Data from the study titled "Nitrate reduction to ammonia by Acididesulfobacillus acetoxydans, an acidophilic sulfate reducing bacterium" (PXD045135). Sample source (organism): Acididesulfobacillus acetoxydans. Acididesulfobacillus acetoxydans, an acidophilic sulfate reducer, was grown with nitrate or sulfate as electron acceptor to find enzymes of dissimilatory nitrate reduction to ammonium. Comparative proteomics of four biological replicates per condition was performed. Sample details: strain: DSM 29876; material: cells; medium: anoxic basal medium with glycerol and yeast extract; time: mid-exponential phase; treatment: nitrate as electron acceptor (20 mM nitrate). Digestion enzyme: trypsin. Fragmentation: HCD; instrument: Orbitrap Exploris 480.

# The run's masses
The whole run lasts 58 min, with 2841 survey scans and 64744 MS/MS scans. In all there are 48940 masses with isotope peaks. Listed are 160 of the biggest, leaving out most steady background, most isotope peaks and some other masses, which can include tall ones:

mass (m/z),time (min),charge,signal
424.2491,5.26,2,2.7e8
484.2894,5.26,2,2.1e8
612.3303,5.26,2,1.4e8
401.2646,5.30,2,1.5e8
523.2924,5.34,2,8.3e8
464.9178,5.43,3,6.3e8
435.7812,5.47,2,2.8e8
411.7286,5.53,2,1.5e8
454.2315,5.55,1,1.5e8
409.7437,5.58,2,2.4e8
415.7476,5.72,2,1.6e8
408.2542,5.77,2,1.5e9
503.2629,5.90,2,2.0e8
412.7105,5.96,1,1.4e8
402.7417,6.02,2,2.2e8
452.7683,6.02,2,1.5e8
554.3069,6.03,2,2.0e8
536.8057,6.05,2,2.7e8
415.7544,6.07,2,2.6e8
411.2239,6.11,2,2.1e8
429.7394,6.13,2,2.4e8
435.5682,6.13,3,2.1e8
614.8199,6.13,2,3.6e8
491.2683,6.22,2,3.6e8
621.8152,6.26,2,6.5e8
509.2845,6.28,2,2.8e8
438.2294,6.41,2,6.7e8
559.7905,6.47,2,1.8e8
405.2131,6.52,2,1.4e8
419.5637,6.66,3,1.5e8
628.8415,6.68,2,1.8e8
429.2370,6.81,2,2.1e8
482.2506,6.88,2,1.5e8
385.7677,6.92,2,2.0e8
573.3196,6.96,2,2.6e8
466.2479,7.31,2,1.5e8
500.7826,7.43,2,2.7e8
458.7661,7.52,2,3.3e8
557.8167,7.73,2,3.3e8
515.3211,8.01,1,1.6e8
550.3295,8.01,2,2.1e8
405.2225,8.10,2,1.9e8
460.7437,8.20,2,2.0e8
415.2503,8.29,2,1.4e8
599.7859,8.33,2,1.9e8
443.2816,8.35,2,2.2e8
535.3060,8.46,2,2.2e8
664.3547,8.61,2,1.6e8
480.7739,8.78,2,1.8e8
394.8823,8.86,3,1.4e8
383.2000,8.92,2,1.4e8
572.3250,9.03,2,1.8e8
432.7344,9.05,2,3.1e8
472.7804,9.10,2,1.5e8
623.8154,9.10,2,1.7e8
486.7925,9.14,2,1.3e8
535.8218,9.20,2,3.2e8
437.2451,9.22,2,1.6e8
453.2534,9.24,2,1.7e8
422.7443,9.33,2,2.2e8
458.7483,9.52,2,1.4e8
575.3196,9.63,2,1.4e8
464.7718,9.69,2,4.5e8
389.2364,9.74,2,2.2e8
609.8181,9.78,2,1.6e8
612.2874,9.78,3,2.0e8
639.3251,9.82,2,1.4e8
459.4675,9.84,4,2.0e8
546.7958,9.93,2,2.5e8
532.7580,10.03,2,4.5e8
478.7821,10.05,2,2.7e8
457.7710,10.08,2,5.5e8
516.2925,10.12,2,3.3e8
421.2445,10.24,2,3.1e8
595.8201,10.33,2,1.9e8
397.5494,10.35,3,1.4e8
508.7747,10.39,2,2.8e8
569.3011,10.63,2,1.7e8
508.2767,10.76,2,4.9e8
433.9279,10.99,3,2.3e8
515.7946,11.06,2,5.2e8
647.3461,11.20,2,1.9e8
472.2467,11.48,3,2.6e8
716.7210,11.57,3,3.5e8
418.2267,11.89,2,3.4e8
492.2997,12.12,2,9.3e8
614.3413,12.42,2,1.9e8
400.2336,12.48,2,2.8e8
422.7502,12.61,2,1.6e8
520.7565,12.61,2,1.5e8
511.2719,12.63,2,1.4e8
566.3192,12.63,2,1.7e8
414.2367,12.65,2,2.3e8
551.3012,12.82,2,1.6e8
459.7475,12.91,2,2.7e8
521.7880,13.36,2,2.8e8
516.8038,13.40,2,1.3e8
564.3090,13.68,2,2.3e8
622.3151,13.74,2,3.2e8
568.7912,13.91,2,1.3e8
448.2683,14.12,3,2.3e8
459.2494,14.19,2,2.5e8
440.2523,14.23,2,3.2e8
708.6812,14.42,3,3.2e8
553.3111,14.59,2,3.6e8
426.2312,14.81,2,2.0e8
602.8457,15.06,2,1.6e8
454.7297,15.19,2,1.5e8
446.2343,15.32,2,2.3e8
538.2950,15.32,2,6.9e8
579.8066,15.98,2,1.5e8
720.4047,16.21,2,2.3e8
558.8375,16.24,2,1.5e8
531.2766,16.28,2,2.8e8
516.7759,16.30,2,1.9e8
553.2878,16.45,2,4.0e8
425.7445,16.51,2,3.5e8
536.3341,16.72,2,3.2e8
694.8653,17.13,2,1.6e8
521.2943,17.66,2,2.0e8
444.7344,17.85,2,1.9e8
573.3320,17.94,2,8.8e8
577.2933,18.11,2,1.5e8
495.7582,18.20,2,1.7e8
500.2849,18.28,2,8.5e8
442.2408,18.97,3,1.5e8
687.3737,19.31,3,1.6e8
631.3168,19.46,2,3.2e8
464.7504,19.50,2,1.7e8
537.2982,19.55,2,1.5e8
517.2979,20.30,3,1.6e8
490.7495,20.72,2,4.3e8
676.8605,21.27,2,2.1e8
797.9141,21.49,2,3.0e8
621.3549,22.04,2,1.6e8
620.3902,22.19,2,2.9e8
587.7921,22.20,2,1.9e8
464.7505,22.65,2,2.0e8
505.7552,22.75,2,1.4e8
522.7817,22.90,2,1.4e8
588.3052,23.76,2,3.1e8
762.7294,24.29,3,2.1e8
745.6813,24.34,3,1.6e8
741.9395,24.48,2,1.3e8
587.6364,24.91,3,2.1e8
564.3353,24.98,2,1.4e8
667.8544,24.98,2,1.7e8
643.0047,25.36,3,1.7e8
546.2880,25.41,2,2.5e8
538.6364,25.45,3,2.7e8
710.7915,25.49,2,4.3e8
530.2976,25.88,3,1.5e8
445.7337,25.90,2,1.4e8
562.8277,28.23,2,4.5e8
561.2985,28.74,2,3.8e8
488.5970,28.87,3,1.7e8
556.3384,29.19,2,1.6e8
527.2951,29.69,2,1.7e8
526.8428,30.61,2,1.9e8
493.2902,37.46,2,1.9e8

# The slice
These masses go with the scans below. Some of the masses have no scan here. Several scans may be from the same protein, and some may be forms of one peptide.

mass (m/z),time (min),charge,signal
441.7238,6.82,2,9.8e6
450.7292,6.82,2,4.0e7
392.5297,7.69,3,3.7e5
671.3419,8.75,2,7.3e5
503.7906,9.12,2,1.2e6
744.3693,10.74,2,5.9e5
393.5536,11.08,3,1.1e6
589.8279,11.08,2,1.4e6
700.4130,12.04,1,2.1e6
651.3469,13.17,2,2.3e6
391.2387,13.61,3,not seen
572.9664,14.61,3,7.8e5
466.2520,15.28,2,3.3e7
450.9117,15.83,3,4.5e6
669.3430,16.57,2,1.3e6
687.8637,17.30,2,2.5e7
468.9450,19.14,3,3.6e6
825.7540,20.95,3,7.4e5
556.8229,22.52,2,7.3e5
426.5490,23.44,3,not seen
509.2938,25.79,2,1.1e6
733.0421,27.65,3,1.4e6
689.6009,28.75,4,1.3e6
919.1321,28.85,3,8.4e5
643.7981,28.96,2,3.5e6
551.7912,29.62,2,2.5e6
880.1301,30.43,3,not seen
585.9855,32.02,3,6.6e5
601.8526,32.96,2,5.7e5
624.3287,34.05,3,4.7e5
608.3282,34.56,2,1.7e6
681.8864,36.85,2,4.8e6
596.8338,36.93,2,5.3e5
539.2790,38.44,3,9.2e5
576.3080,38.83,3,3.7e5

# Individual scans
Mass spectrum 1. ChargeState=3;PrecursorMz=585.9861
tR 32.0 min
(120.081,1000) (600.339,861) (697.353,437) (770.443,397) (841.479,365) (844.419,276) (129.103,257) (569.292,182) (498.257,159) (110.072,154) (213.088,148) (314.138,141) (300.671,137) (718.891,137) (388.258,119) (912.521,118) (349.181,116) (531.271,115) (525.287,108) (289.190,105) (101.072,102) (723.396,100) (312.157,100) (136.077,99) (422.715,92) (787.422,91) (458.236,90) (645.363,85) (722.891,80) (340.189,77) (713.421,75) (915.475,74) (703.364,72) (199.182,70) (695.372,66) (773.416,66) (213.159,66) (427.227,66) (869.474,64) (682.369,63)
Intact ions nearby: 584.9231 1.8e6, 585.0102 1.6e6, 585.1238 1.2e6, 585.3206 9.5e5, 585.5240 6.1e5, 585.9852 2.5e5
Peaks accounted for:
y3	289.190
y4	388.258
y6	600.339
y6²⁺	300.671
y7	713.421
y8	770.443
y9	841.479
y10	912.521
b3	314.138
b5	498.257
b6	569.292
b7	697.353
b8	844.419
b9	915.475
y1-H2O	129.103
PD internal	213.088
PDV internal	312.157
PEI internal	340.189
Imm-Q	101.072
Imm-F	120.081
Proposed peptide: SPEIAAQFAAGLPDVAAK
Assignment confidence: 98%

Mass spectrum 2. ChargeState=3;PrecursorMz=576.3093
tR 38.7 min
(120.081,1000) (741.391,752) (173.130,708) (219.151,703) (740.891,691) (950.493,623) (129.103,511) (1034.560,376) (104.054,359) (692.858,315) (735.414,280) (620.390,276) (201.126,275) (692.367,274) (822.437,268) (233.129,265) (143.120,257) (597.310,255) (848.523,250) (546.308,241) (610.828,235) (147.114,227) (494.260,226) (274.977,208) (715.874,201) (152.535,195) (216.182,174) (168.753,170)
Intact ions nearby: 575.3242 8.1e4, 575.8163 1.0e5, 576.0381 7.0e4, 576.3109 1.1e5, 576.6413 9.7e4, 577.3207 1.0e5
Peaks accounted for:
y1	147.114
y5	620.390
y6	735.414
y8	1034.560
y10²⁺	610.828
y11²⁺	692.367
y12²⁺	740.891
y12³⁺	494.260
y1-H2O	129.103
a2	219.151
Imm-F	120.081
y12²⁺+i	741.391
Proposed peptide: VFPYGEWIDFGRLK
Assignment confidence: 99%

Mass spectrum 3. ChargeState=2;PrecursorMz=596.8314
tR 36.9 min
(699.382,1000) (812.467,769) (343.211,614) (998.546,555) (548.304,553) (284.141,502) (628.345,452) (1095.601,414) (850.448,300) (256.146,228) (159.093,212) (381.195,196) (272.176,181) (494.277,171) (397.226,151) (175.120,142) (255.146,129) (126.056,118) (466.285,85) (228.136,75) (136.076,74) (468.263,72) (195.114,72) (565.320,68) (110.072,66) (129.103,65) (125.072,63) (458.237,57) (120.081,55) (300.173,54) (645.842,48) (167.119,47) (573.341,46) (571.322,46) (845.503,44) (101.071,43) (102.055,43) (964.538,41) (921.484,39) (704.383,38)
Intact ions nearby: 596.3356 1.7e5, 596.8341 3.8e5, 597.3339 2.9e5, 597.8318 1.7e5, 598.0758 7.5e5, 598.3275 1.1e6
Peaks accounted for:
y1	175.120
y2	272.176
y3	343.211
y4	458.237
y5	571.322
y6	628.345
y7	699.382
y8	812.467
y9	998.546
y10	1095.601
y10²⁺	548.304
b2	195.114
b3	381.195
b4	494.277
b5	565.320
b8	850.448
b9	921.484
y2-NH3	255.146
a2	167.119
a4	466.285
PW-CO internal	256.146
PW internal	284.141
WI internal	300.173
PWI internal	397.226
PWIA internal	468.263
Imm-W	159.093
Proposed peptide: PPWIAGLDAPR
Assignment confidence: 99%

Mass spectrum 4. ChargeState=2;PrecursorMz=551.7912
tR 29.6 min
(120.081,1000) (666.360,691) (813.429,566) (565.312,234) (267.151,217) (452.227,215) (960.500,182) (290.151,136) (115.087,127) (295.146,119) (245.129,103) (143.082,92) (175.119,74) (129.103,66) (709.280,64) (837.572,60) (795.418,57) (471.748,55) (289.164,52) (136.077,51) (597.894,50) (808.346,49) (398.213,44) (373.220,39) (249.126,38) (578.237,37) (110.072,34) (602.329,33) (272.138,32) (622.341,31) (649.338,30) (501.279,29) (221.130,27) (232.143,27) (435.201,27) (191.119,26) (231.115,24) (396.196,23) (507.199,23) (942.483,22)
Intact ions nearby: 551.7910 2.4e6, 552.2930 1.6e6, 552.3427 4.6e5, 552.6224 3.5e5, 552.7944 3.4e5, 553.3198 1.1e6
Peaks accounted for:
y1	175.119
y2	289.164
y3	452.227
y4	565.312
y5	666.360
y6	813.429
y7	960.500
b2	143.082
b3	290.151
y3-NH3	435.201
y5-NH3	649.338
y6-H2O	795.418
y6-H2O²⁺	398.213
y7-H2O	942.483
y7-H2O²⁺	471.748
b3-H2O	272.138
a2	115.087
FT-CO internal	221.130
FT-H2O internal	231.115
FT internal	249.126
FF-CO internal	267.151
FF internal	295.146
FFT internal	396.196
Imm-F	120.081
Imm-Y	136.077
Proposed peptide: AAFFTLYNR
Assignment confidence: 99%

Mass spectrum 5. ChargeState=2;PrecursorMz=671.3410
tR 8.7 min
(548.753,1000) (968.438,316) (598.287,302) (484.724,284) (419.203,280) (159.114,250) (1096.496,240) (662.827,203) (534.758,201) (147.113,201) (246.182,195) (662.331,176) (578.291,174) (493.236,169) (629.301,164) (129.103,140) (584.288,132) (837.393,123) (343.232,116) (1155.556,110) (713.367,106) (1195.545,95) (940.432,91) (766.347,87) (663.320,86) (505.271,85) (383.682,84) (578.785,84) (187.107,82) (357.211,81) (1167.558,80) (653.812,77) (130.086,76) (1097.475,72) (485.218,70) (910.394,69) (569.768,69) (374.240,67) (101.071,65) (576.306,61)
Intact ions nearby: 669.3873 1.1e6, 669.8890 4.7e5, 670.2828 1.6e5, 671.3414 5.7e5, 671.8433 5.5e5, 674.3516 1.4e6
Peaks accounted for:
y1	147.113
y2	246.182
y3	374.240
y4	505.271
y5	576.306
y6	713.367
y11	1155.556
y11²⁺	578.291
b2	187.107
b7	629.301
b8	766.347
b8²⁺	383.682
b9	837.393
b9²⁺	419.203
b10	968.438
b10²⁺	484.724
b11	1096.496
b11²⁺	548.753
b12	1195.545
b12²⁺	598.287
y1-H2O	129.103
y1-NH3	130.086
y3-NH3	357.211
y11-NH3²⁺	569.768
a2	159.114
prec-H2O²⁺	662.331
prec-NH3²⁺	662.827
Imm-Q	101.071
Proposed peptide: SVGGGRDHAMQVK
Assignment confidence: 99%

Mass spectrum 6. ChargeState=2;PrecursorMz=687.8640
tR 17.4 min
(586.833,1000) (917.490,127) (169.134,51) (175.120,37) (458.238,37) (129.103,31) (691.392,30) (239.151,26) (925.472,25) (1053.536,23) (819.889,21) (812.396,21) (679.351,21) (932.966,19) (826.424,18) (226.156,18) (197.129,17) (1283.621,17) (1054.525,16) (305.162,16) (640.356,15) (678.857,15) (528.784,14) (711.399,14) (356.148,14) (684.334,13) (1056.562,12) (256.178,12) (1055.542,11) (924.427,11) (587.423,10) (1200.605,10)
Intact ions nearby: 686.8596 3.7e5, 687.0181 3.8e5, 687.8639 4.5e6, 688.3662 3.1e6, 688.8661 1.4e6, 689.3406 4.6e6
Peaks accounted for:
y1	175.120
y6	691.392
y8	917.490
y10²⁺	586.833
b4	458.238
b6	684.334
b8	812.396
b9	925.472
b10	1053.536
b11	1200.605
y2-NH3	305.162
y9-NH3	1056.562
y9-NH3²⁺	528.784
prec-H2O²⁺	678.857
prec-NH3²⁺	679.351
VR internal	256.178
Proposed peptide: SDVRPEGALQFR
Assignment confidence: 99%

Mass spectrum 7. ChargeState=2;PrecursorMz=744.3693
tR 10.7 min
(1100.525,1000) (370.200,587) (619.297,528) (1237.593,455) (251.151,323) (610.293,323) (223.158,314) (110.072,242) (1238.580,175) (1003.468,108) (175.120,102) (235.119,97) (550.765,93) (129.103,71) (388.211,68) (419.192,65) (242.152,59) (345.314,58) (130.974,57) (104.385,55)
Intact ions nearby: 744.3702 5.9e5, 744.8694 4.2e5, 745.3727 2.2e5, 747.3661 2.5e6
Peaks accounted for:
y1	175.120
y3	419.192
y9	1003.468
y10	1100.525
y10²⁺	550.765
y11	1237.593
y11²⁺	619.297
b2	251.151
b3	388.211
y11-H2O²⁺	610.293
b3-H2O	370.200
a2	223.158
HP internal	235.119
Imm-H	110.072
Proposed peptide: HIHPALVEGDEDR
Assignment confidence: 90%

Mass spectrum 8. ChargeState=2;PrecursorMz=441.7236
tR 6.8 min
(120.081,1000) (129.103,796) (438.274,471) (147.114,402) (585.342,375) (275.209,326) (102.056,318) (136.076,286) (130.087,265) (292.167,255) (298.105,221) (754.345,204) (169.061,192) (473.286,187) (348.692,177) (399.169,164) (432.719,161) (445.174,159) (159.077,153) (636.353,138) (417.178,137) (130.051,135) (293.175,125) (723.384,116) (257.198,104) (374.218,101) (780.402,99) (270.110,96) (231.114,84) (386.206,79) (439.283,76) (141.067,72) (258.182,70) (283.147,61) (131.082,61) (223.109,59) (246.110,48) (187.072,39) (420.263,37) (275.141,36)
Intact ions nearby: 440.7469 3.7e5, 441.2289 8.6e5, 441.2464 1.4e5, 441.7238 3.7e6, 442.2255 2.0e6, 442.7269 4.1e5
Peaks accounted for:
y1	147.114
y2	275.209
y3	438.274
y4	585.342
y4²⁺	293.175
y5²⁺	348.692
b2	187.072
b3	298.105
b4	445.174
y1-H2O	129.103
y1-NH3	130.087
y2-H2O	257.198
y2-NH3	258.182
y3-H2O	420.263
b2-H2O	169.061
a1	102.056
a2	159.077
a3	270.110
a4	417.178
prec-H2O²⁺	432.719
YK internal	292.167
Imm-F	120.081
Imm-Y	136.076
Proposed peptide: EGE[Dehydrated]FYKK
Assignment confidence: 55%
Other possibilities: E[Dehydrated]GEFYKK (confidence 30%)
Too few site-determining ions to place the modification firmly.

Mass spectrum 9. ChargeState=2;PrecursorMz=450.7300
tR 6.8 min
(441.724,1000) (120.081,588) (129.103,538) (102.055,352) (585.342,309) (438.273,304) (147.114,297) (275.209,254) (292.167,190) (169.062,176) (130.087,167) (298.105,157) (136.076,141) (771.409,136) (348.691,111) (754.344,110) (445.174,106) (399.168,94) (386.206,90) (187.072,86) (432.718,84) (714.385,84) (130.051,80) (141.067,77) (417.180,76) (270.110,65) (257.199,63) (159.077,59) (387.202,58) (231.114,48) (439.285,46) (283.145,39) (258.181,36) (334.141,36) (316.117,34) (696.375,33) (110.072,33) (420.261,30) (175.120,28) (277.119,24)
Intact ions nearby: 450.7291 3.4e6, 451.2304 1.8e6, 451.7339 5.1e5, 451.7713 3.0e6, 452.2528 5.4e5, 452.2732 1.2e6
Peaks accounted for:
y1	147.114
y2	275.209
y3	438.273
y4	585.342
y5	714.385
y6	771.409
y6²⁺	386.206
b2	187.072
b3	316.117
b6	754.344
y1-H2O	129.103
y1-NH3	130.087
y2-H2O	257.199
y2-NH3	258.181
y3-H2O	420.261
y5-H2O	696.375
y5-H2O²⁺	348.691
b2-H2O	169.062
b3-H2O	298.105
b4-H2O	445.174
a1	102.055
a2	159.077
prec-H2O²⁺	441.724
EF internal	277.119
YK internal	292.167
GEF internal	334.141
Imm-F	120.081
Imm-Y	136.076
Proposed peptide: EGEFYKK
Assignment confidence: 99%

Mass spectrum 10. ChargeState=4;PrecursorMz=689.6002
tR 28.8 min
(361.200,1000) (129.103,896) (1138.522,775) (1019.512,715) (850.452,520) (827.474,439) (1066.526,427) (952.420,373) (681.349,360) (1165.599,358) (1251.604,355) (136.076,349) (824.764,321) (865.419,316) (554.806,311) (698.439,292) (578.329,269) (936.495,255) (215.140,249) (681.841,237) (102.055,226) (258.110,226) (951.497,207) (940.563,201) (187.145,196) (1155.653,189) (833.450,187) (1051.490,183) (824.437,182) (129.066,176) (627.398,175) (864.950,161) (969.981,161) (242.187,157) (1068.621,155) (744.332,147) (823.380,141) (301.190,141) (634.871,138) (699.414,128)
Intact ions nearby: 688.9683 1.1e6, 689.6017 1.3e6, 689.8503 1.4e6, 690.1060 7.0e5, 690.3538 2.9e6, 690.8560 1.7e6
Peaks accounted for:
y3	301.190
y6	627.398
y7	698.439
y8	827.474
y9	940.563
y11	1068.621
y12	1155.653
y12²⁺	578.329
y13²⁺	634.871
y22²⁺	1165.599
b2	129.066
b3	258.110
b9	865.419
b14²⁺	744.332
y1-H2O	129.103
Imm-E	102.055
Imm-Y	136.076
Proposed peptide: AGEAPRPDAYSENELSGAIEAAVRPGK
Assignment confidence: 90%
Probable second peptide in the scan: KLSVEEFADWR, charge 2, m/z 690.36; its peaks: b2 242.187, y2 361.200, y6 823.380, b7 833.450, y7 952.420, b9 1019.512, y8 1051.490, y9 1138.522, y10 1251.604

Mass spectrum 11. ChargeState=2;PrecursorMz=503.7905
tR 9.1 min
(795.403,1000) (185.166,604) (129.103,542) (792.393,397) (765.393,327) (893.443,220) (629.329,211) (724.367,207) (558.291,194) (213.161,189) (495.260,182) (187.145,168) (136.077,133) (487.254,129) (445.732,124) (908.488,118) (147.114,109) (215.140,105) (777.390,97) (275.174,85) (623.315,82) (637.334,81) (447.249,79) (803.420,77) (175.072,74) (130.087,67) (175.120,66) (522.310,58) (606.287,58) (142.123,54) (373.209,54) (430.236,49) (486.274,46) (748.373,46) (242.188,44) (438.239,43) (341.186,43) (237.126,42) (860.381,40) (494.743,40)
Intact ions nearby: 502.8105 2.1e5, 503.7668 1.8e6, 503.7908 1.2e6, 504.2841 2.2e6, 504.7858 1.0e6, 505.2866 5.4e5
Peaks accounted for:
y1	175.120
y4	522.310
y5	637.334
y6	765.393
y7²⁺	447.249
b2	242.188
y6-NH3	748.373
y7-H2O²⁺	438.239
Imm-Y	136.077
Proposed peptide: LKQDLAYR
Assignment confidence: 90%

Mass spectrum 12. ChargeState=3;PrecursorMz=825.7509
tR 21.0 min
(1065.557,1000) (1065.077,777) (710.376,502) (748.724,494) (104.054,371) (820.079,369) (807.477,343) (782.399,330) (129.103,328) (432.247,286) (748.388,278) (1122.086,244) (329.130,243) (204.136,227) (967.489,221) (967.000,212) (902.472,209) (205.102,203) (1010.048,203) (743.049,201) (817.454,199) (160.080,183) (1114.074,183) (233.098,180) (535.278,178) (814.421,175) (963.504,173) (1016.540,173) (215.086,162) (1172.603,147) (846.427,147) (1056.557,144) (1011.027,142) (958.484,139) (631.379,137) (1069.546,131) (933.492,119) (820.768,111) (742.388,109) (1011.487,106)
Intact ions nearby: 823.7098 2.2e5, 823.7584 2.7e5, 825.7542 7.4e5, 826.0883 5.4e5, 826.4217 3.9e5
Peaks accounted for:
y2	204.136
y4	432.247
y6	631.379
y7	817.454
y9	1069.546
y9²⁺	535.278
y15²⁺	902.472
y16²⁺	967.000
y17²⁺	1016.540
y18²⁺	1065.077
y18³⁺	710.376
y19²⁺	1122.086
y19³⁺	748.388
y20²⁺	1172.603
b2	233.098
y1-H2O	129.103
y16-NH3²⁺	958.484
y18-NH3²⁺	1056.557
b2-H2O	215.086
b3-H2O	329.130
a2	205.102
prec-NH3³⁺	820.079
Imm-M	104.054
y19³⁺+i	748.724
Proposed peptide: MTNPVELKYSKDHDWAKVEGK
Assignment confidence: 99%

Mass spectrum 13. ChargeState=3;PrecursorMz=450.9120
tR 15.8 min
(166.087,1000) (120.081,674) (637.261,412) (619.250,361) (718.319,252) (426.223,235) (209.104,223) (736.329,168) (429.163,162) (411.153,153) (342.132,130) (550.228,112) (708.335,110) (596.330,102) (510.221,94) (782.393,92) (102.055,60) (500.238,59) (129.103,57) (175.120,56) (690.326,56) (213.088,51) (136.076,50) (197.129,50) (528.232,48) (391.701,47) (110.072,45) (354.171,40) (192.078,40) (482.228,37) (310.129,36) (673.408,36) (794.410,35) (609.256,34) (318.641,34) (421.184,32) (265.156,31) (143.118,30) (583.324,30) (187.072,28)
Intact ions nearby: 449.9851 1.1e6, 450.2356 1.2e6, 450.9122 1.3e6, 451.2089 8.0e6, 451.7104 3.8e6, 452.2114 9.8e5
Peaks accounted for:
y1	175.120
y4	426.223
y6	596.330
y8	782.393
y8²⁺	391.701
b3-NH3	354.171
b8-H2O	794.410
Imm-E	102.055
Imm-H	110.072
Proposed peptide: QLEVVGEGIGGHR
Assignment confidence: 90%
Probable second peptide in the scan: AHPDESVF, charge 2, m/z 451.21; its peaks: y1 166.087, b2 209.104, y2 265.156, b4 421.184, b5 550.228, b6 637.261, b7 736.329

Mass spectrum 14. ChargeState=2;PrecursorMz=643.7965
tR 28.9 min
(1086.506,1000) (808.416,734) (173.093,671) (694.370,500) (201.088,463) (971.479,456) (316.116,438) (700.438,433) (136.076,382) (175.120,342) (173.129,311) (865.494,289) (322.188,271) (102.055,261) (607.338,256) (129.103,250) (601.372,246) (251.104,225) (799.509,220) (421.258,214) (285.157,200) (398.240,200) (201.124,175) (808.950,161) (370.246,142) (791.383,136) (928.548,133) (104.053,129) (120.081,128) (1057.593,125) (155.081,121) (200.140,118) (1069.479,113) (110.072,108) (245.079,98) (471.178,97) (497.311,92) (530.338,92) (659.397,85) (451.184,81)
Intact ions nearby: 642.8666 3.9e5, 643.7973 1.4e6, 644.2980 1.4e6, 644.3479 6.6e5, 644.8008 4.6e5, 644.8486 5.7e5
Peaks accounted for:
y1	175.120
y2	322.188
y3	421.258
y4	607.338
y5	694.370
y6	808.416
y7	971.479
y8	1086.506
b2	201.088
b3	316.116
y6-NH3	791.383
y8-NH3	1069.479
a2	173.093
ED internal	245.079
Imm-E	102.055
Imm-F	120.081
Imm-Y	136.076
Proposed peptide: AEDYNSWVFR
Assignment confidence: 99%
Probable second peptide in the scan: ETEEVVAELIR, charge 2, m/z 644.34; its peaks: y5 601.372, y6 700.438, y7 799.509, y8 928.548, y9 1057.593

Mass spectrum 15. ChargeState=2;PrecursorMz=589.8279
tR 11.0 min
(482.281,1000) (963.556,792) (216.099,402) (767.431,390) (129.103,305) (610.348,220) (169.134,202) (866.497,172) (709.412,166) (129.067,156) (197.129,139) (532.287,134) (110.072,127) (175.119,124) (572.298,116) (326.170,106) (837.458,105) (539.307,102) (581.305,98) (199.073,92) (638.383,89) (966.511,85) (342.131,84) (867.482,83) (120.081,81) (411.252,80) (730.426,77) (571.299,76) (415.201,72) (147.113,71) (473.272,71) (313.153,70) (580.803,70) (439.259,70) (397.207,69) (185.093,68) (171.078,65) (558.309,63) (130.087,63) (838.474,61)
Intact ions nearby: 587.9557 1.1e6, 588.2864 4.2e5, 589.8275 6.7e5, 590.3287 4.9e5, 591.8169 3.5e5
Peaks accounted for:
y1	147.113
y3	397.207
y5	638.383
y6	767.431
y7	866.497
y8	963.556
y8²⁺	482.281
y9²⁺	539.307
b2	216.099
b3	313.153
y1-H2O	129.103
y1-NH3	130.087
y8-H2O²⁺	473.272
b2-NH3	199.073
prec-NH3²⁺	581.305
PV-CO internal	169.134
PV internal	197.129
PVE internal	326.170
PVEL internal	439.259
Proposed peptide: TNPVELKYSK
Assignment confidence: 99%

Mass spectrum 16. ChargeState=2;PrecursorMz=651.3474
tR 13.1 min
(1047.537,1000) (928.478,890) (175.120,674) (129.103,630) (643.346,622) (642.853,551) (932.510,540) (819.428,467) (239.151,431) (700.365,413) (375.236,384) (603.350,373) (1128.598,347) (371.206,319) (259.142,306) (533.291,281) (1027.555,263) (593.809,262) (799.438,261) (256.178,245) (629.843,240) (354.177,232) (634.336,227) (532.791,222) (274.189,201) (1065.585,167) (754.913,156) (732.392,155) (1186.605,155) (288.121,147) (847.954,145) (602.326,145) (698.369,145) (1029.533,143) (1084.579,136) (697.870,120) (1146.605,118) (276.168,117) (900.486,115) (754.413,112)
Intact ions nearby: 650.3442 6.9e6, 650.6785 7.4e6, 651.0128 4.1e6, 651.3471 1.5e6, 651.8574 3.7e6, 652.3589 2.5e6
Peaks accounted for: nothing assigned
Proposed peptide: no reliable match
A peptide near this m/z would explain some peaks: VRDLSEVEVTR, charge 2, m/z 651.86; its peaks: y1 175.120, b2 256.178, y2 276.168, b3 371.206, y3 375.236, y5 603.350, b6 700.365, y6 732.392, b8 928.478, y8 932.510, y9 1047.537

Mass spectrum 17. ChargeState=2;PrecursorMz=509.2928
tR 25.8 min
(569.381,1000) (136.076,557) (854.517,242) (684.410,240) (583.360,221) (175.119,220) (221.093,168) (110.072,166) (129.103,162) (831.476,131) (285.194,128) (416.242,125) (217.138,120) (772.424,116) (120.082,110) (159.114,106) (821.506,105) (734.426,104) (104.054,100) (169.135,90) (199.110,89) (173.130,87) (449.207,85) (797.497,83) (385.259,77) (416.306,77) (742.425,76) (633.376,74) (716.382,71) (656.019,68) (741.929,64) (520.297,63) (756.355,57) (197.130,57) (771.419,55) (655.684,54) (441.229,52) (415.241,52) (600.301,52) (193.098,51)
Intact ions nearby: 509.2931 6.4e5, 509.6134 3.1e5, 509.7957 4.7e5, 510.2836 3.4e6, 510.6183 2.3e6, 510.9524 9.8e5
Peaks accounted for:
y1	175.119
y5	569.381
y5²⁺	285.194
y6	684.410
y7	797.497
y8	854.517
b2	221.093
b4	449.207
a2	193.098
Imm-Y	136.076
Proposed peptide: YGIDPALIR
Assignment confidence: 99%

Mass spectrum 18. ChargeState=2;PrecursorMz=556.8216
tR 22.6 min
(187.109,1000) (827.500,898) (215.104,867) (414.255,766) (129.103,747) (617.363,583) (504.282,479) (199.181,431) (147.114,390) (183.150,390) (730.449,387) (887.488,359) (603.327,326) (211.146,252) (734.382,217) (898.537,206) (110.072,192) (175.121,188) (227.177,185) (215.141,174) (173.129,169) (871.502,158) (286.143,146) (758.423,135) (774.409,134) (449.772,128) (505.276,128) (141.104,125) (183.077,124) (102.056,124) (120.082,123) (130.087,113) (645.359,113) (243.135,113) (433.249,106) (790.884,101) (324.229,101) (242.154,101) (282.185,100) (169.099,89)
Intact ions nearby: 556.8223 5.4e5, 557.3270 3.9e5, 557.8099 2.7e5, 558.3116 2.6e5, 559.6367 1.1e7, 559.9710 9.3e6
Peaks accounted for:
y1	147.114
y5	433.249
y6	504.282
y7	617.363
y8	730.449
y9	827.500
y9²⁺	414.255
y10	898.537
y10²⁺	449.772
b2	215.104
b3	286.143
y1-H2O	129.103
y1-NH3	130.087
a2	187.109
AP-CO internal	141.104
AP internal	169.099
PL-CO internal	183.150
LI-CO internal	199.181
PL internal	211.146
LI internal	227.177
APL internal	282.185
PLI internal	324.229
Proposed peptide: DVAPLIASAAGK
Assignment confidence: 99%

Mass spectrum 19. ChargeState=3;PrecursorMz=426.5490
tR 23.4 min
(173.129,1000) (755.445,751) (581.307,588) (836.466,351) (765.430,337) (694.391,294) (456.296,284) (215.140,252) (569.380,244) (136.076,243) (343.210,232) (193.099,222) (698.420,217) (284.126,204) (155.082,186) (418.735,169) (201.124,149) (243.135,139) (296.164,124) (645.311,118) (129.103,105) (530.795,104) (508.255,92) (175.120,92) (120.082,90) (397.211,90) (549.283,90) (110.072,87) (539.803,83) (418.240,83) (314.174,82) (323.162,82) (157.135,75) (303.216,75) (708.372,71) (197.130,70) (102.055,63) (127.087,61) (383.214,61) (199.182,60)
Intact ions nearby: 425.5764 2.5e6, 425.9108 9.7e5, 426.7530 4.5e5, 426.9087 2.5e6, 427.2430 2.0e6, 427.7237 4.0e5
Peaks accounted for:
y1	175.120
y4	508.255
y5	645.311
y5²⁺	323.162
a2	193.099
Imm-E	102.055
Imm-H	110.072
Imm-F	120.082
Imm-Y	136.076
Proposed peptide: GYEGLIHGEFR
Assignment confidence: 90%
Probable second peptide in the scan: SLELAAIYDRK, charge 3, m/z 426.91; its peaks: b2 201.124, y2 303.216, y3 418.240, y4 581.307, y5 694.391, y6 765.430, y7 836.466

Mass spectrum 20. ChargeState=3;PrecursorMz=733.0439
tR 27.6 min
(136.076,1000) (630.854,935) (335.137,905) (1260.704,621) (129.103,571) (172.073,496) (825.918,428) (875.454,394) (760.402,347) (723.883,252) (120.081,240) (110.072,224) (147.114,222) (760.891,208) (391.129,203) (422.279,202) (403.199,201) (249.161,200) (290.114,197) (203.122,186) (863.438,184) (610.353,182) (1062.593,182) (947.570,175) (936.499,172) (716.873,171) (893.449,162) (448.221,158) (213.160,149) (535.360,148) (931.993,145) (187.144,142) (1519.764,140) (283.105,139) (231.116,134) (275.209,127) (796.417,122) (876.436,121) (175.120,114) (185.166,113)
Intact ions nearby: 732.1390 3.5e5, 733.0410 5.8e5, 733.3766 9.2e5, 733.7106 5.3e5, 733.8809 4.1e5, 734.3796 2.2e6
Peaks accounted for:
y1	147.114
y2	275.209
y3	422.279
y4	535.360
y8	947.570
y9	1062.593
y11	1260.704
y11²⁺	630.854
y13²⁺	716.873
y14	1519.764
y14²⁺	760.402
y15²⁺	825.918
y16²⁺	875.454
y17²⁺	931.993
b2	172.073
b3	335.137
b4	448.221
y1-H2O	129.103
IV-CO internal	185.166
VM-CO internal	203.122
IV internal	213.160
VM internal	231.116
MSGD internal	391.129
Imm-F	120.081
Imm-Y	136.076
Proposed peptide: GNYIVMSGDPTDNNALLFKK
Assignment confidence: 99%

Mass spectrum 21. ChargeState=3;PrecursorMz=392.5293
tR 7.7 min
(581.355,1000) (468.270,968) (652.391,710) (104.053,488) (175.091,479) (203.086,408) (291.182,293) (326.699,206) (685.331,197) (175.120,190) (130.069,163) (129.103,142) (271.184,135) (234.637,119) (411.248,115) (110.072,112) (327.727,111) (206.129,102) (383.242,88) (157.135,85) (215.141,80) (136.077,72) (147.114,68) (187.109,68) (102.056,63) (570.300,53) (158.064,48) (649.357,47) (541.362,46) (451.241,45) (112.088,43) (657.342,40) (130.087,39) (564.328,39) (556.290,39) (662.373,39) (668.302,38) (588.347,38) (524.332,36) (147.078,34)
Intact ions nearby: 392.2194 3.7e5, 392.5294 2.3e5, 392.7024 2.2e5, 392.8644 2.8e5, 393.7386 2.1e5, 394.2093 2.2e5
Peaks accounted for:
y1	147.114
y5	649.357
y1-H2O	129.103
y1-NH3	130.087
a2	147.078
Imm-E	102.056
Imm-H	110.072
Imm-Y	136.077
Proposed peptide: SSGHASPEYLK
Assignment confidence: 60%
Other possibilities: another sequence or form (confidence 40%)

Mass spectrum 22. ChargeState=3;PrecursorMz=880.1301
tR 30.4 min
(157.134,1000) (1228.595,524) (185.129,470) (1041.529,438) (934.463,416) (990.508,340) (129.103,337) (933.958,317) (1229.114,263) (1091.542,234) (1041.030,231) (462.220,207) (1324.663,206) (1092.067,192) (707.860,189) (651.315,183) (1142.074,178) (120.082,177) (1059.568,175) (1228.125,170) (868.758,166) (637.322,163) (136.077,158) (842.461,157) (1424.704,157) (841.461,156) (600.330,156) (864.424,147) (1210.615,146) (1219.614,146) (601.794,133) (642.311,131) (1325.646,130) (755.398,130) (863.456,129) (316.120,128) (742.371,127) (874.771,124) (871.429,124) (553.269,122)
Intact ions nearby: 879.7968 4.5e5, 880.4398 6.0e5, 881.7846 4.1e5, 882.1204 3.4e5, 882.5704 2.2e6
Peaks accounted for:
y6	600.330
y9	841.461
y11	1059.568
b3	316.120
b17²⁺	934.463
b23²⁺	1210.615
b7-H2O	864.424
Imm-F	120.082
Imm-Y	136.077
y9+i	842.461
Proposed peptide: EGEFYKKSPEIAAQFAAGLPDVAAK isolated at M+1
Assignment confidence: 50%
Other possibilities: another sequence or form (confidence 50%)

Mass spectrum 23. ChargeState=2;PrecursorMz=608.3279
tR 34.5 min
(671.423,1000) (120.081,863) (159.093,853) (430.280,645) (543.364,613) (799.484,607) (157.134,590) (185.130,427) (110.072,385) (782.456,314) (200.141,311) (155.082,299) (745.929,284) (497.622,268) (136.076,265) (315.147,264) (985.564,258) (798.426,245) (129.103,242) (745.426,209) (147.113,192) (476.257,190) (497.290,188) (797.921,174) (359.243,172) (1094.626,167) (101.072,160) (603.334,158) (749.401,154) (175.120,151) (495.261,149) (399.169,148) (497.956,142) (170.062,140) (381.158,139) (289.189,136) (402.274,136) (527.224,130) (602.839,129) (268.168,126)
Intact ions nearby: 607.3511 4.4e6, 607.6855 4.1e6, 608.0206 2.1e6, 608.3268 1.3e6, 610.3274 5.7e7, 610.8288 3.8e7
Peaks accounted for:
y3	359.243
y4	430.280
y5	543.364
y6	671.423
y7	799.484
y8	985.564
y7-NH3	782.456
b3-H2O	399.169
b4-H2O	527.224
Imm-Q	101.072
Imm-W	159.093
Proposed peptide: ETWQQIAARI
Assignment confidence: 99%

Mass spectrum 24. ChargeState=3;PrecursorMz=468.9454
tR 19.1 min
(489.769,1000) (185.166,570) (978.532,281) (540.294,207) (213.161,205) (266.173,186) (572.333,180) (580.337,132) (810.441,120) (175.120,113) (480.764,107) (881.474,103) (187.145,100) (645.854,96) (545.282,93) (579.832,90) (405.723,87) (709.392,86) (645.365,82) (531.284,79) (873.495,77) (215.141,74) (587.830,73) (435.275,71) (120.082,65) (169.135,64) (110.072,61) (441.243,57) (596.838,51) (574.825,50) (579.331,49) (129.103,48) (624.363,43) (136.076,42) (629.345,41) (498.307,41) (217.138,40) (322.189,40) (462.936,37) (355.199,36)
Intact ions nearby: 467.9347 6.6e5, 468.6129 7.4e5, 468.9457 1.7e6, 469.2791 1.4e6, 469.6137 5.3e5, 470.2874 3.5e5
Peaks accounted for:
y1	175.120
y2	322.189
y3	435.275
y4	572.333
y5	709.392
y5²⁺	355.199
y6	810.441
y6²⁺	405.723
y7	881.474
y7²⁺	441.243
y8	978.532
y8²⁺	489.769
y9²⁺	540.294
y10²⁺	596.838
b2	213.161
y8-H2O²⁺	480.764
y9-H2O²⁺	531.284
y10-H2O²⁺	587.830
a2	185.166
prec-H2O³⁺	462.936
LT-CO internal	187.145
LT internal	215.141
Imm-H	110.072
Imm-F	120.082
Proposed peptide: LVLTPATHHLFR
Assignment confidence: 99%

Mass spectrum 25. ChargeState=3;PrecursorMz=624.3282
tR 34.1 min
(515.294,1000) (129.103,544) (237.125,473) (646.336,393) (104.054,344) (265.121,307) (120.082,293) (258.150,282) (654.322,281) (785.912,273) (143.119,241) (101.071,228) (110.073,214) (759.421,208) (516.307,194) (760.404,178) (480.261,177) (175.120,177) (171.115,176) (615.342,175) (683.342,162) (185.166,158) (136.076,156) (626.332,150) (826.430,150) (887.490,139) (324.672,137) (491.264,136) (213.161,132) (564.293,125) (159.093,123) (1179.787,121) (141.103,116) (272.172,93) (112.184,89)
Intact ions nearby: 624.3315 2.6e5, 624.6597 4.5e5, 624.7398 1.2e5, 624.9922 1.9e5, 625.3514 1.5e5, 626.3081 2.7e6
Peaks accounted for:
y1	175.120
y5	515.294
y5²⁺	258.150
y6	646.336
y7	759.421
y8	887.490
b2	171.115
b8	683.342
a2	143.119
Imm-Q	101.071
Imm-M	104.054
Proposed peptide: AVSPAGAEGLMQLMPATAR
Assignment confidence: 90%

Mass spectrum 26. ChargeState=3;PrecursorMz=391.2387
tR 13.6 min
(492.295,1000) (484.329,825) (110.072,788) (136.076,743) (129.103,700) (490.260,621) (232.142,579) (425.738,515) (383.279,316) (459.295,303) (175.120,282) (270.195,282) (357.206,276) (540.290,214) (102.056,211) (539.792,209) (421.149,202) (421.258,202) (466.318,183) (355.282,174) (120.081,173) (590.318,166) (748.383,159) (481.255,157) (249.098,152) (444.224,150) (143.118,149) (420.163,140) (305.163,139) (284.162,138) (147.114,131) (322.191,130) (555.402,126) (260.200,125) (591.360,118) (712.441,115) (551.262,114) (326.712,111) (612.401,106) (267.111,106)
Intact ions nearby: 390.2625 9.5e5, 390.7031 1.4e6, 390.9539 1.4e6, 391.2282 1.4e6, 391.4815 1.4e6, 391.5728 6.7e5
Peaks accounted for:
y1	175.120
y2	322.191
y3	421.258
y4	492.295
y5	591.360
y2-NH3	305.163
Imm-F	120.081
Proposed peptide: LKNQPVAVFR
Assignment confidence: 99%
Probable second peptide in the scan: RLITVEHIRPDGR, charge 4, m/z 391.23; its peaks: y2 232.142, b2 270.195, b3 383.279, y4 444.224, b4 484.329, b6 712.441

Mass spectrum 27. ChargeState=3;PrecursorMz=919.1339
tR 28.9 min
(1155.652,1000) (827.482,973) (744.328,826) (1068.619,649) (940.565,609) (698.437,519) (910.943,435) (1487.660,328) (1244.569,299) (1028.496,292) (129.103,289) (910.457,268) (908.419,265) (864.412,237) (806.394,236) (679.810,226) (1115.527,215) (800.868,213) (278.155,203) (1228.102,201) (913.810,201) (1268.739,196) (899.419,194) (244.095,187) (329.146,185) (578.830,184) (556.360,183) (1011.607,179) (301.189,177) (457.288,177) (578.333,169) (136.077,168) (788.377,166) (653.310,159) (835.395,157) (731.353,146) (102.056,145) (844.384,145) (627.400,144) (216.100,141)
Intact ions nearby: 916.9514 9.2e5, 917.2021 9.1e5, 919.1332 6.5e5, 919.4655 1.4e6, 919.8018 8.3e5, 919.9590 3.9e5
The same neutral mass as scan 10, at another charge and at about the same time. Shared peaks include that scan's y3, y6, y7, y8, y9, y11, y12 and y12²⁺.
Peaks accounted for:
y3	301.189
y4	457.288
y5	556.360
y6	627.400
y7	698.437
y8	827.482
y9	940.565
y10	1011.607
y11	1068.619
y12	1155.652
y12²⁺	578.333
y13	1268.739
b4	329.146
b10	1028.496
b11	1115.527
b12	1244.569
b13²⁺	679.810
b14	1487.660
b14²⁺	744.328
b15²⁺	800.868
b16²⁺	844.384
b18²⁺	908.419
b24²⁺	1228.102
y1-H2O	129.103
b16-H2O²⁺	835.395
b18-H2O²⁺	899.419
SGA internal	216.100
EN internal	244.095
Imm-E	102.056
Imm-Y	136.077
y12²⁺+i	578.830
Proposed peptide: AGEAPRPDAYSENELSGAIEAAVRPGK
Assignment confidence: 99%

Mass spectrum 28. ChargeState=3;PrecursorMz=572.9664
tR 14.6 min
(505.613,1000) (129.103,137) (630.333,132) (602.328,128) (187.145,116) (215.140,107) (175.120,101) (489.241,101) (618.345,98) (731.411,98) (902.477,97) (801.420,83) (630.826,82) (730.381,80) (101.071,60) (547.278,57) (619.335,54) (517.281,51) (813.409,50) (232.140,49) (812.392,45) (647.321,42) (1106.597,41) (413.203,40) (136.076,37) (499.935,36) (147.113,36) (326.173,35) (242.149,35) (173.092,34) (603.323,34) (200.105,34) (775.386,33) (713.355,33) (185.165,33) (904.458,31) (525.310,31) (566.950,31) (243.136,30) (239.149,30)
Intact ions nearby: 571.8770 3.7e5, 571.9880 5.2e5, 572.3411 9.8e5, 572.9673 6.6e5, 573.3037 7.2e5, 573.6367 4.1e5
Peaks accounted for:
y1	175.120
y2	232.140
y4	517.281
y11²⁺	630.333
y13³⁺	505.613
b8	812.392
y5-NH3	647.321
y6-NH3	775.386
prec-H2O³⁺	566.950
Imm-Q	101.071
Proposed peptide: SDVRPEGALQFREGR
Assignment confidence: 90%
Probable second peptide in the scan: ELTAQLAQDR, charge 2, m/z 572.80; its peaks: b2 243.136, y4 489.241, y5 602.328, y6 730.381, y7 801.420, y8 902.477

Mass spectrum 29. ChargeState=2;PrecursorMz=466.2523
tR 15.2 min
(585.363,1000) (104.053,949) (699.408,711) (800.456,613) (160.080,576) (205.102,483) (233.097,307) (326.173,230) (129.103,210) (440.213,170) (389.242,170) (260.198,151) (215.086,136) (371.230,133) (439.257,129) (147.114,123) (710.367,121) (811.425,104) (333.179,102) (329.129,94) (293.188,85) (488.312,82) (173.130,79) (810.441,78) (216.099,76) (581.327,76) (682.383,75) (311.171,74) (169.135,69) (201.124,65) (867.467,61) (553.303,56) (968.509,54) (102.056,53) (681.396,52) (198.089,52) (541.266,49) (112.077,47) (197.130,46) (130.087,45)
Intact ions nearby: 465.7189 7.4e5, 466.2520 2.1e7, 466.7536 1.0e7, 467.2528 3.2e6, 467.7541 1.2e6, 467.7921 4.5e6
Peaks accounted for:
y1	147.114
y2	260.198
y3	389.242
y4	488.312
y5	585.363
y5²⁺	293.188
y6	699.408
y7	800.456
b2	233.097
y1-H2O	129.103
y1-NH3	130.087
y3-H2O	371.230
y6-H2O	681.396
y6-NH3	682.383
b2-H2O	215.086
b3-H2O	329.129
a2	205.102
PV-CO internal	169.135
PV internal	197.130
TN-H2O internal	198.089
TN internal	216.099
NPV internal	311.171
PVE internal	326.173
PVEL internal	439.257
NPVE internal	440.213
Imm-E	102.056
Imm-M	104.053
Proposed peptide: MTNPVELK
Assignment confidence: 99%

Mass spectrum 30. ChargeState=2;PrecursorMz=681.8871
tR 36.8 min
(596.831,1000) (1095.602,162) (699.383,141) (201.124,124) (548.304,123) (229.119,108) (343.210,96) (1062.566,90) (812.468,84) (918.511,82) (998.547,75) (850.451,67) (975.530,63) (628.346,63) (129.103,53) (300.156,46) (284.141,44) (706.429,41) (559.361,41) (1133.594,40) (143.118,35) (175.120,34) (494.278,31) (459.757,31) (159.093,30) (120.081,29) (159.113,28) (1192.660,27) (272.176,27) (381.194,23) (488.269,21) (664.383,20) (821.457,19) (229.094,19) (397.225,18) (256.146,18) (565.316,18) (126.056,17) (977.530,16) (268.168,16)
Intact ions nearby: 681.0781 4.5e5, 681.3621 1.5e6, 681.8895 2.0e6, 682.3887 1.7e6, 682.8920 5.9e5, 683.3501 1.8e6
Compared with scan 3, this peptide measures about 170.11 Da heavier. The peaks in common include that scan's y2, y3, y6, y7, y8, y9, y10 and y10²⁺. Shifted by that mass: scan 3's b4 to 664.383 (b6 here).
Peaks accounted for:
y1	175.120
y2	272.176
y3	343.210
y6	628.346
y7	699.383
y8	812.468
y9	998.547
y10	1095.602
y10²⁺	548.304
y11	1192.660
y11²⁺	596.831
b3	268.168
b6	664.383
a2	143.118
LD-CO internal	201.124
LD internal	229.119
PW-CO internal	256.146
PW internal	284.141
LDA internal	300.156
PPW internal	381.194
PWI internal	397.225
LPPW internal	494.278
PPWIA internal	565.316
Imm-W	159.093
Proposed peptide: GLPPWIAGLDAPR
Assignment confidence: 99%

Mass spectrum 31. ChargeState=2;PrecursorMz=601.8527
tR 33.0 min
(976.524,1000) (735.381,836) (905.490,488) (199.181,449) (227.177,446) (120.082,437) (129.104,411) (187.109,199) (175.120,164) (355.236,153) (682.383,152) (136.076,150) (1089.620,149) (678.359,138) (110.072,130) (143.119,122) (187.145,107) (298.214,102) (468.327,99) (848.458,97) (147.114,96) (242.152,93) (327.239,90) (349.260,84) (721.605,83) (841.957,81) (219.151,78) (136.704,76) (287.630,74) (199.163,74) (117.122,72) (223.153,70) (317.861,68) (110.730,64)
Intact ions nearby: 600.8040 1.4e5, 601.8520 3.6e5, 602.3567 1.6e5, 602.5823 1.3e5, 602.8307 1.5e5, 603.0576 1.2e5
Peaks accounted for:
y6	678.359
y7	735.381
y8	848.458
y9	905.490
y10	976.524
y11	1089.620
b2	227.177
b3	298.214
b4	355.236
b5	468.327
a2	199.181
a4	327.239
LAG internal	242.152
Imm-F	120.082
Proposed peptide: ILAGLGGFDRLA
Assignment confidence: 99%

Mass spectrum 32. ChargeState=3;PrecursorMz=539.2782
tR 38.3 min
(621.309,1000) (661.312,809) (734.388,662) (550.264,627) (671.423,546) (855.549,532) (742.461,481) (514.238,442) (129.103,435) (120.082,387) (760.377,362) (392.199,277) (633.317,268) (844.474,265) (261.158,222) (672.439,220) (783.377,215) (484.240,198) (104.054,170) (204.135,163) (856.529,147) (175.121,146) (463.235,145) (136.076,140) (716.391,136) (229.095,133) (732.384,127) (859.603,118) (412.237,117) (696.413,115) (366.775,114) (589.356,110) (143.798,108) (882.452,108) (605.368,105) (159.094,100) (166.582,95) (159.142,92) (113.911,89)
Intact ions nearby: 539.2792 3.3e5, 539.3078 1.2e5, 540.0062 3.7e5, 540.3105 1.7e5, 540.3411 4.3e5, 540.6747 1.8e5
Peaks accounted for:
y2	204.135
y3	261.158
y4	392.199
y5	463.235
y6	550.264
y7	621.309
y8	734.388
b3	229.095
b9	783.377
b10	882.452
y1-H2O	129.103
y8-H2O	716.391
Imm-M	104.054
Proposed peptide: GGNPSALDAVIASAMGGK
Assignment confidence: 99%
Probable second peptide in the scan: RGDGQFVLAGNIIVR, charge 3, m/z 538.98; its peaks: y1 175.121, b5 514.238, b6 661.312, y6 671.423, y7 742.461, b7 760.377, y8 855.549

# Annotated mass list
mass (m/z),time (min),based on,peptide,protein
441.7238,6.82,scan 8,EGE[Dehydrated]FYKK (site uncertain),"Uncharacterized ArCR, COG2043 (A0A8S0X3M8)"
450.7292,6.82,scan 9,EGEFYKK,"Uncharacterized ArCR, COG2043 (A0A8S0X3M8)"
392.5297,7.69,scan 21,SSGHASPEYLK (uncertain),"Beta-lactamase superfamily domain protein (A0A8S0X7D2), if the peptide is right"
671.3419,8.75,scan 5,SVGGGRDHAMQVK,Uncharacterized protein (A0A8S0WI72)
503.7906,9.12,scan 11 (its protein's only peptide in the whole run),LKQDLAYR,GntR-type HTH domain protein (A0A8S0W9L5) (rests on one peptide)
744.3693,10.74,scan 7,HIHPALVEGDEDR,Uncharacterized protein (A0A8S0WI72)
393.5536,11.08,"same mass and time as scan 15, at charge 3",TNPVELKYSK,gcvH
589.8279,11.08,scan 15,TNPVELKYSK,gcvH
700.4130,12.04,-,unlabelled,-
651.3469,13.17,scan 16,unlabelled,-
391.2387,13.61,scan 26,LKNQPVAVFR,"Uncharacterized ArCR, COG2043 (A0A8S0X3M8)"
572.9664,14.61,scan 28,SDVRPEGALQFREGR,"Uncharacterized ArCR, COG2043 (A0A8S0X3M8)"
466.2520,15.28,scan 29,MTNPVELK,gcvH
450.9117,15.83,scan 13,QLEVVGEGIGGHR,Beta-lactamase superfamily domain protein (A0A8S0X7D2)
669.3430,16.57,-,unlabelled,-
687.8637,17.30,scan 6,SDVRPEGALQFR,"Uncharacterized ArCR, COG2043 (A0A8S0X3M8)"
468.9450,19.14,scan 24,LVLTPATHHLFR,Beta-lactamase superfamily domain protein (A0A8S0X7D2)
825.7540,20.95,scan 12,MTNPVELKYSKDHDWAKVEGK,gcvH
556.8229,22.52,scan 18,DVAPLIASAAGK,Lytic transglycosylase catalytic (A0A8S0X709)
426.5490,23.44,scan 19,GYEGLIHGEFR,pfkA
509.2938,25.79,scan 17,YGIDPALIR,Lytic transglycosylase catalytic (A0A8S0X709)
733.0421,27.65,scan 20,GNYIVMSGDPTDNNALLFKK,D-xylose-binding periplasmic protein (A0A8S0XCH0)
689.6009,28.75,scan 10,AGEAPRPDAYSENELSGAIEAAVRPGK,Beta-lactamase superfamily domain protein (A0A8S0X7D2)
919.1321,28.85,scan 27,AGEAPRPDAYSENELSGAIEAAVRPGK,Beta-lactamase superfamily domain protein (A0A8S0X7D2)
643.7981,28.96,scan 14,AEDYNSWVFR,Uncharacterized protein (A0A8S0WI72)
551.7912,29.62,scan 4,AAFFTLYNR,Beta-lactamase superfamily domain protein (A0A8S0X7D2)
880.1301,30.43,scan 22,EGEFYKKSPEIAAQFAAGLPDVAAK isolated at M+1 (uncertain),"Uncharacterized ArCR, COG2043 (A0A8S0X3M8), if the peptide is right"
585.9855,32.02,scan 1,SPEIAAQFAAGLPDVAAK,"Uncharacterized ArCR, COG2043 (A0A8S0X3M8)"
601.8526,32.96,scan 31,ILAGLGGFDRLA,Lytic transglycosylase catalytic (A0A8S0X709)
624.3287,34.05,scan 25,AVSPAGAEGLMQLMPATAR,Lytic transglycosylase catalytic (A0A8S0X709)
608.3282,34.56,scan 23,ETWQQIAARI,"Uncharacterized ArCR, COG2043 (A0A8S0X3M8)"
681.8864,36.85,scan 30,GLPPWIAGLDAPR,Beta-lactamase superfamily domain protein (A0A8S0X7D2)
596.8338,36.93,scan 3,PPWIAGLDAPR,Beta-lactamase superfamily domain protein (A0A8S0X7D2)
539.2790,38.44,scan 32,GGNPSALDAVIASAMGGK,pfkA
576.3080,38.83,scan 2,VFPYGEWIDFGRLK,Beta-lactamase superfamily domain protein (A0A8S0X7D2)

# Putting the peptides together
- Scans 1, 6, 8, 9, 23, 26 and 28: 6 peptides of Uncharacterized ArCR, COG2043 (DEACI_0882, A0A8S0X3M8). These scans cover residues 11-35, 91-115 and 229-238 of its 238 residues. Scan 22 may belong here too.
- Scans 2, 3, 4, 10, 13, 24, 27 and 30: 7 peptides of Beta-lactamase superfamily domain protein (DEACI_4043, A0A8S0X7D2). These scans cover residues 117-129, 133-146, 209-244, 263-274 and 298-310 of its 434 residues. Scan 21 may belong here too.
- Scans 5, 7 and 14: 3 peptides of Uncharacterized protein (DEACI_2096, A0A8S0WI72). These scans cover residues 22-34, 61-70 and 138-150 of its 161 residues.
- Scans 12, 15 and 29: 3 peptides of Glycine cleavage system H protein (gcvH, A0A8S0VYB5). These scans cover residues 1-21 of its 129 residues.
- Scans 17, 18, 25 and 31: 4 peptides of Lytic transglycosylase catalytic (DEACI_0242, A0A8S0X709). These scans cover residues 91-111, 124-142 and 207-218 of its 218 residues.
- Scans 19 and 32: 2 peptides of ATP-dependent 6-phosphofructokinase (pfkA, A0A8S0Y2V6). These scans cover residues 44-54 and 257-274 of its 323 residues.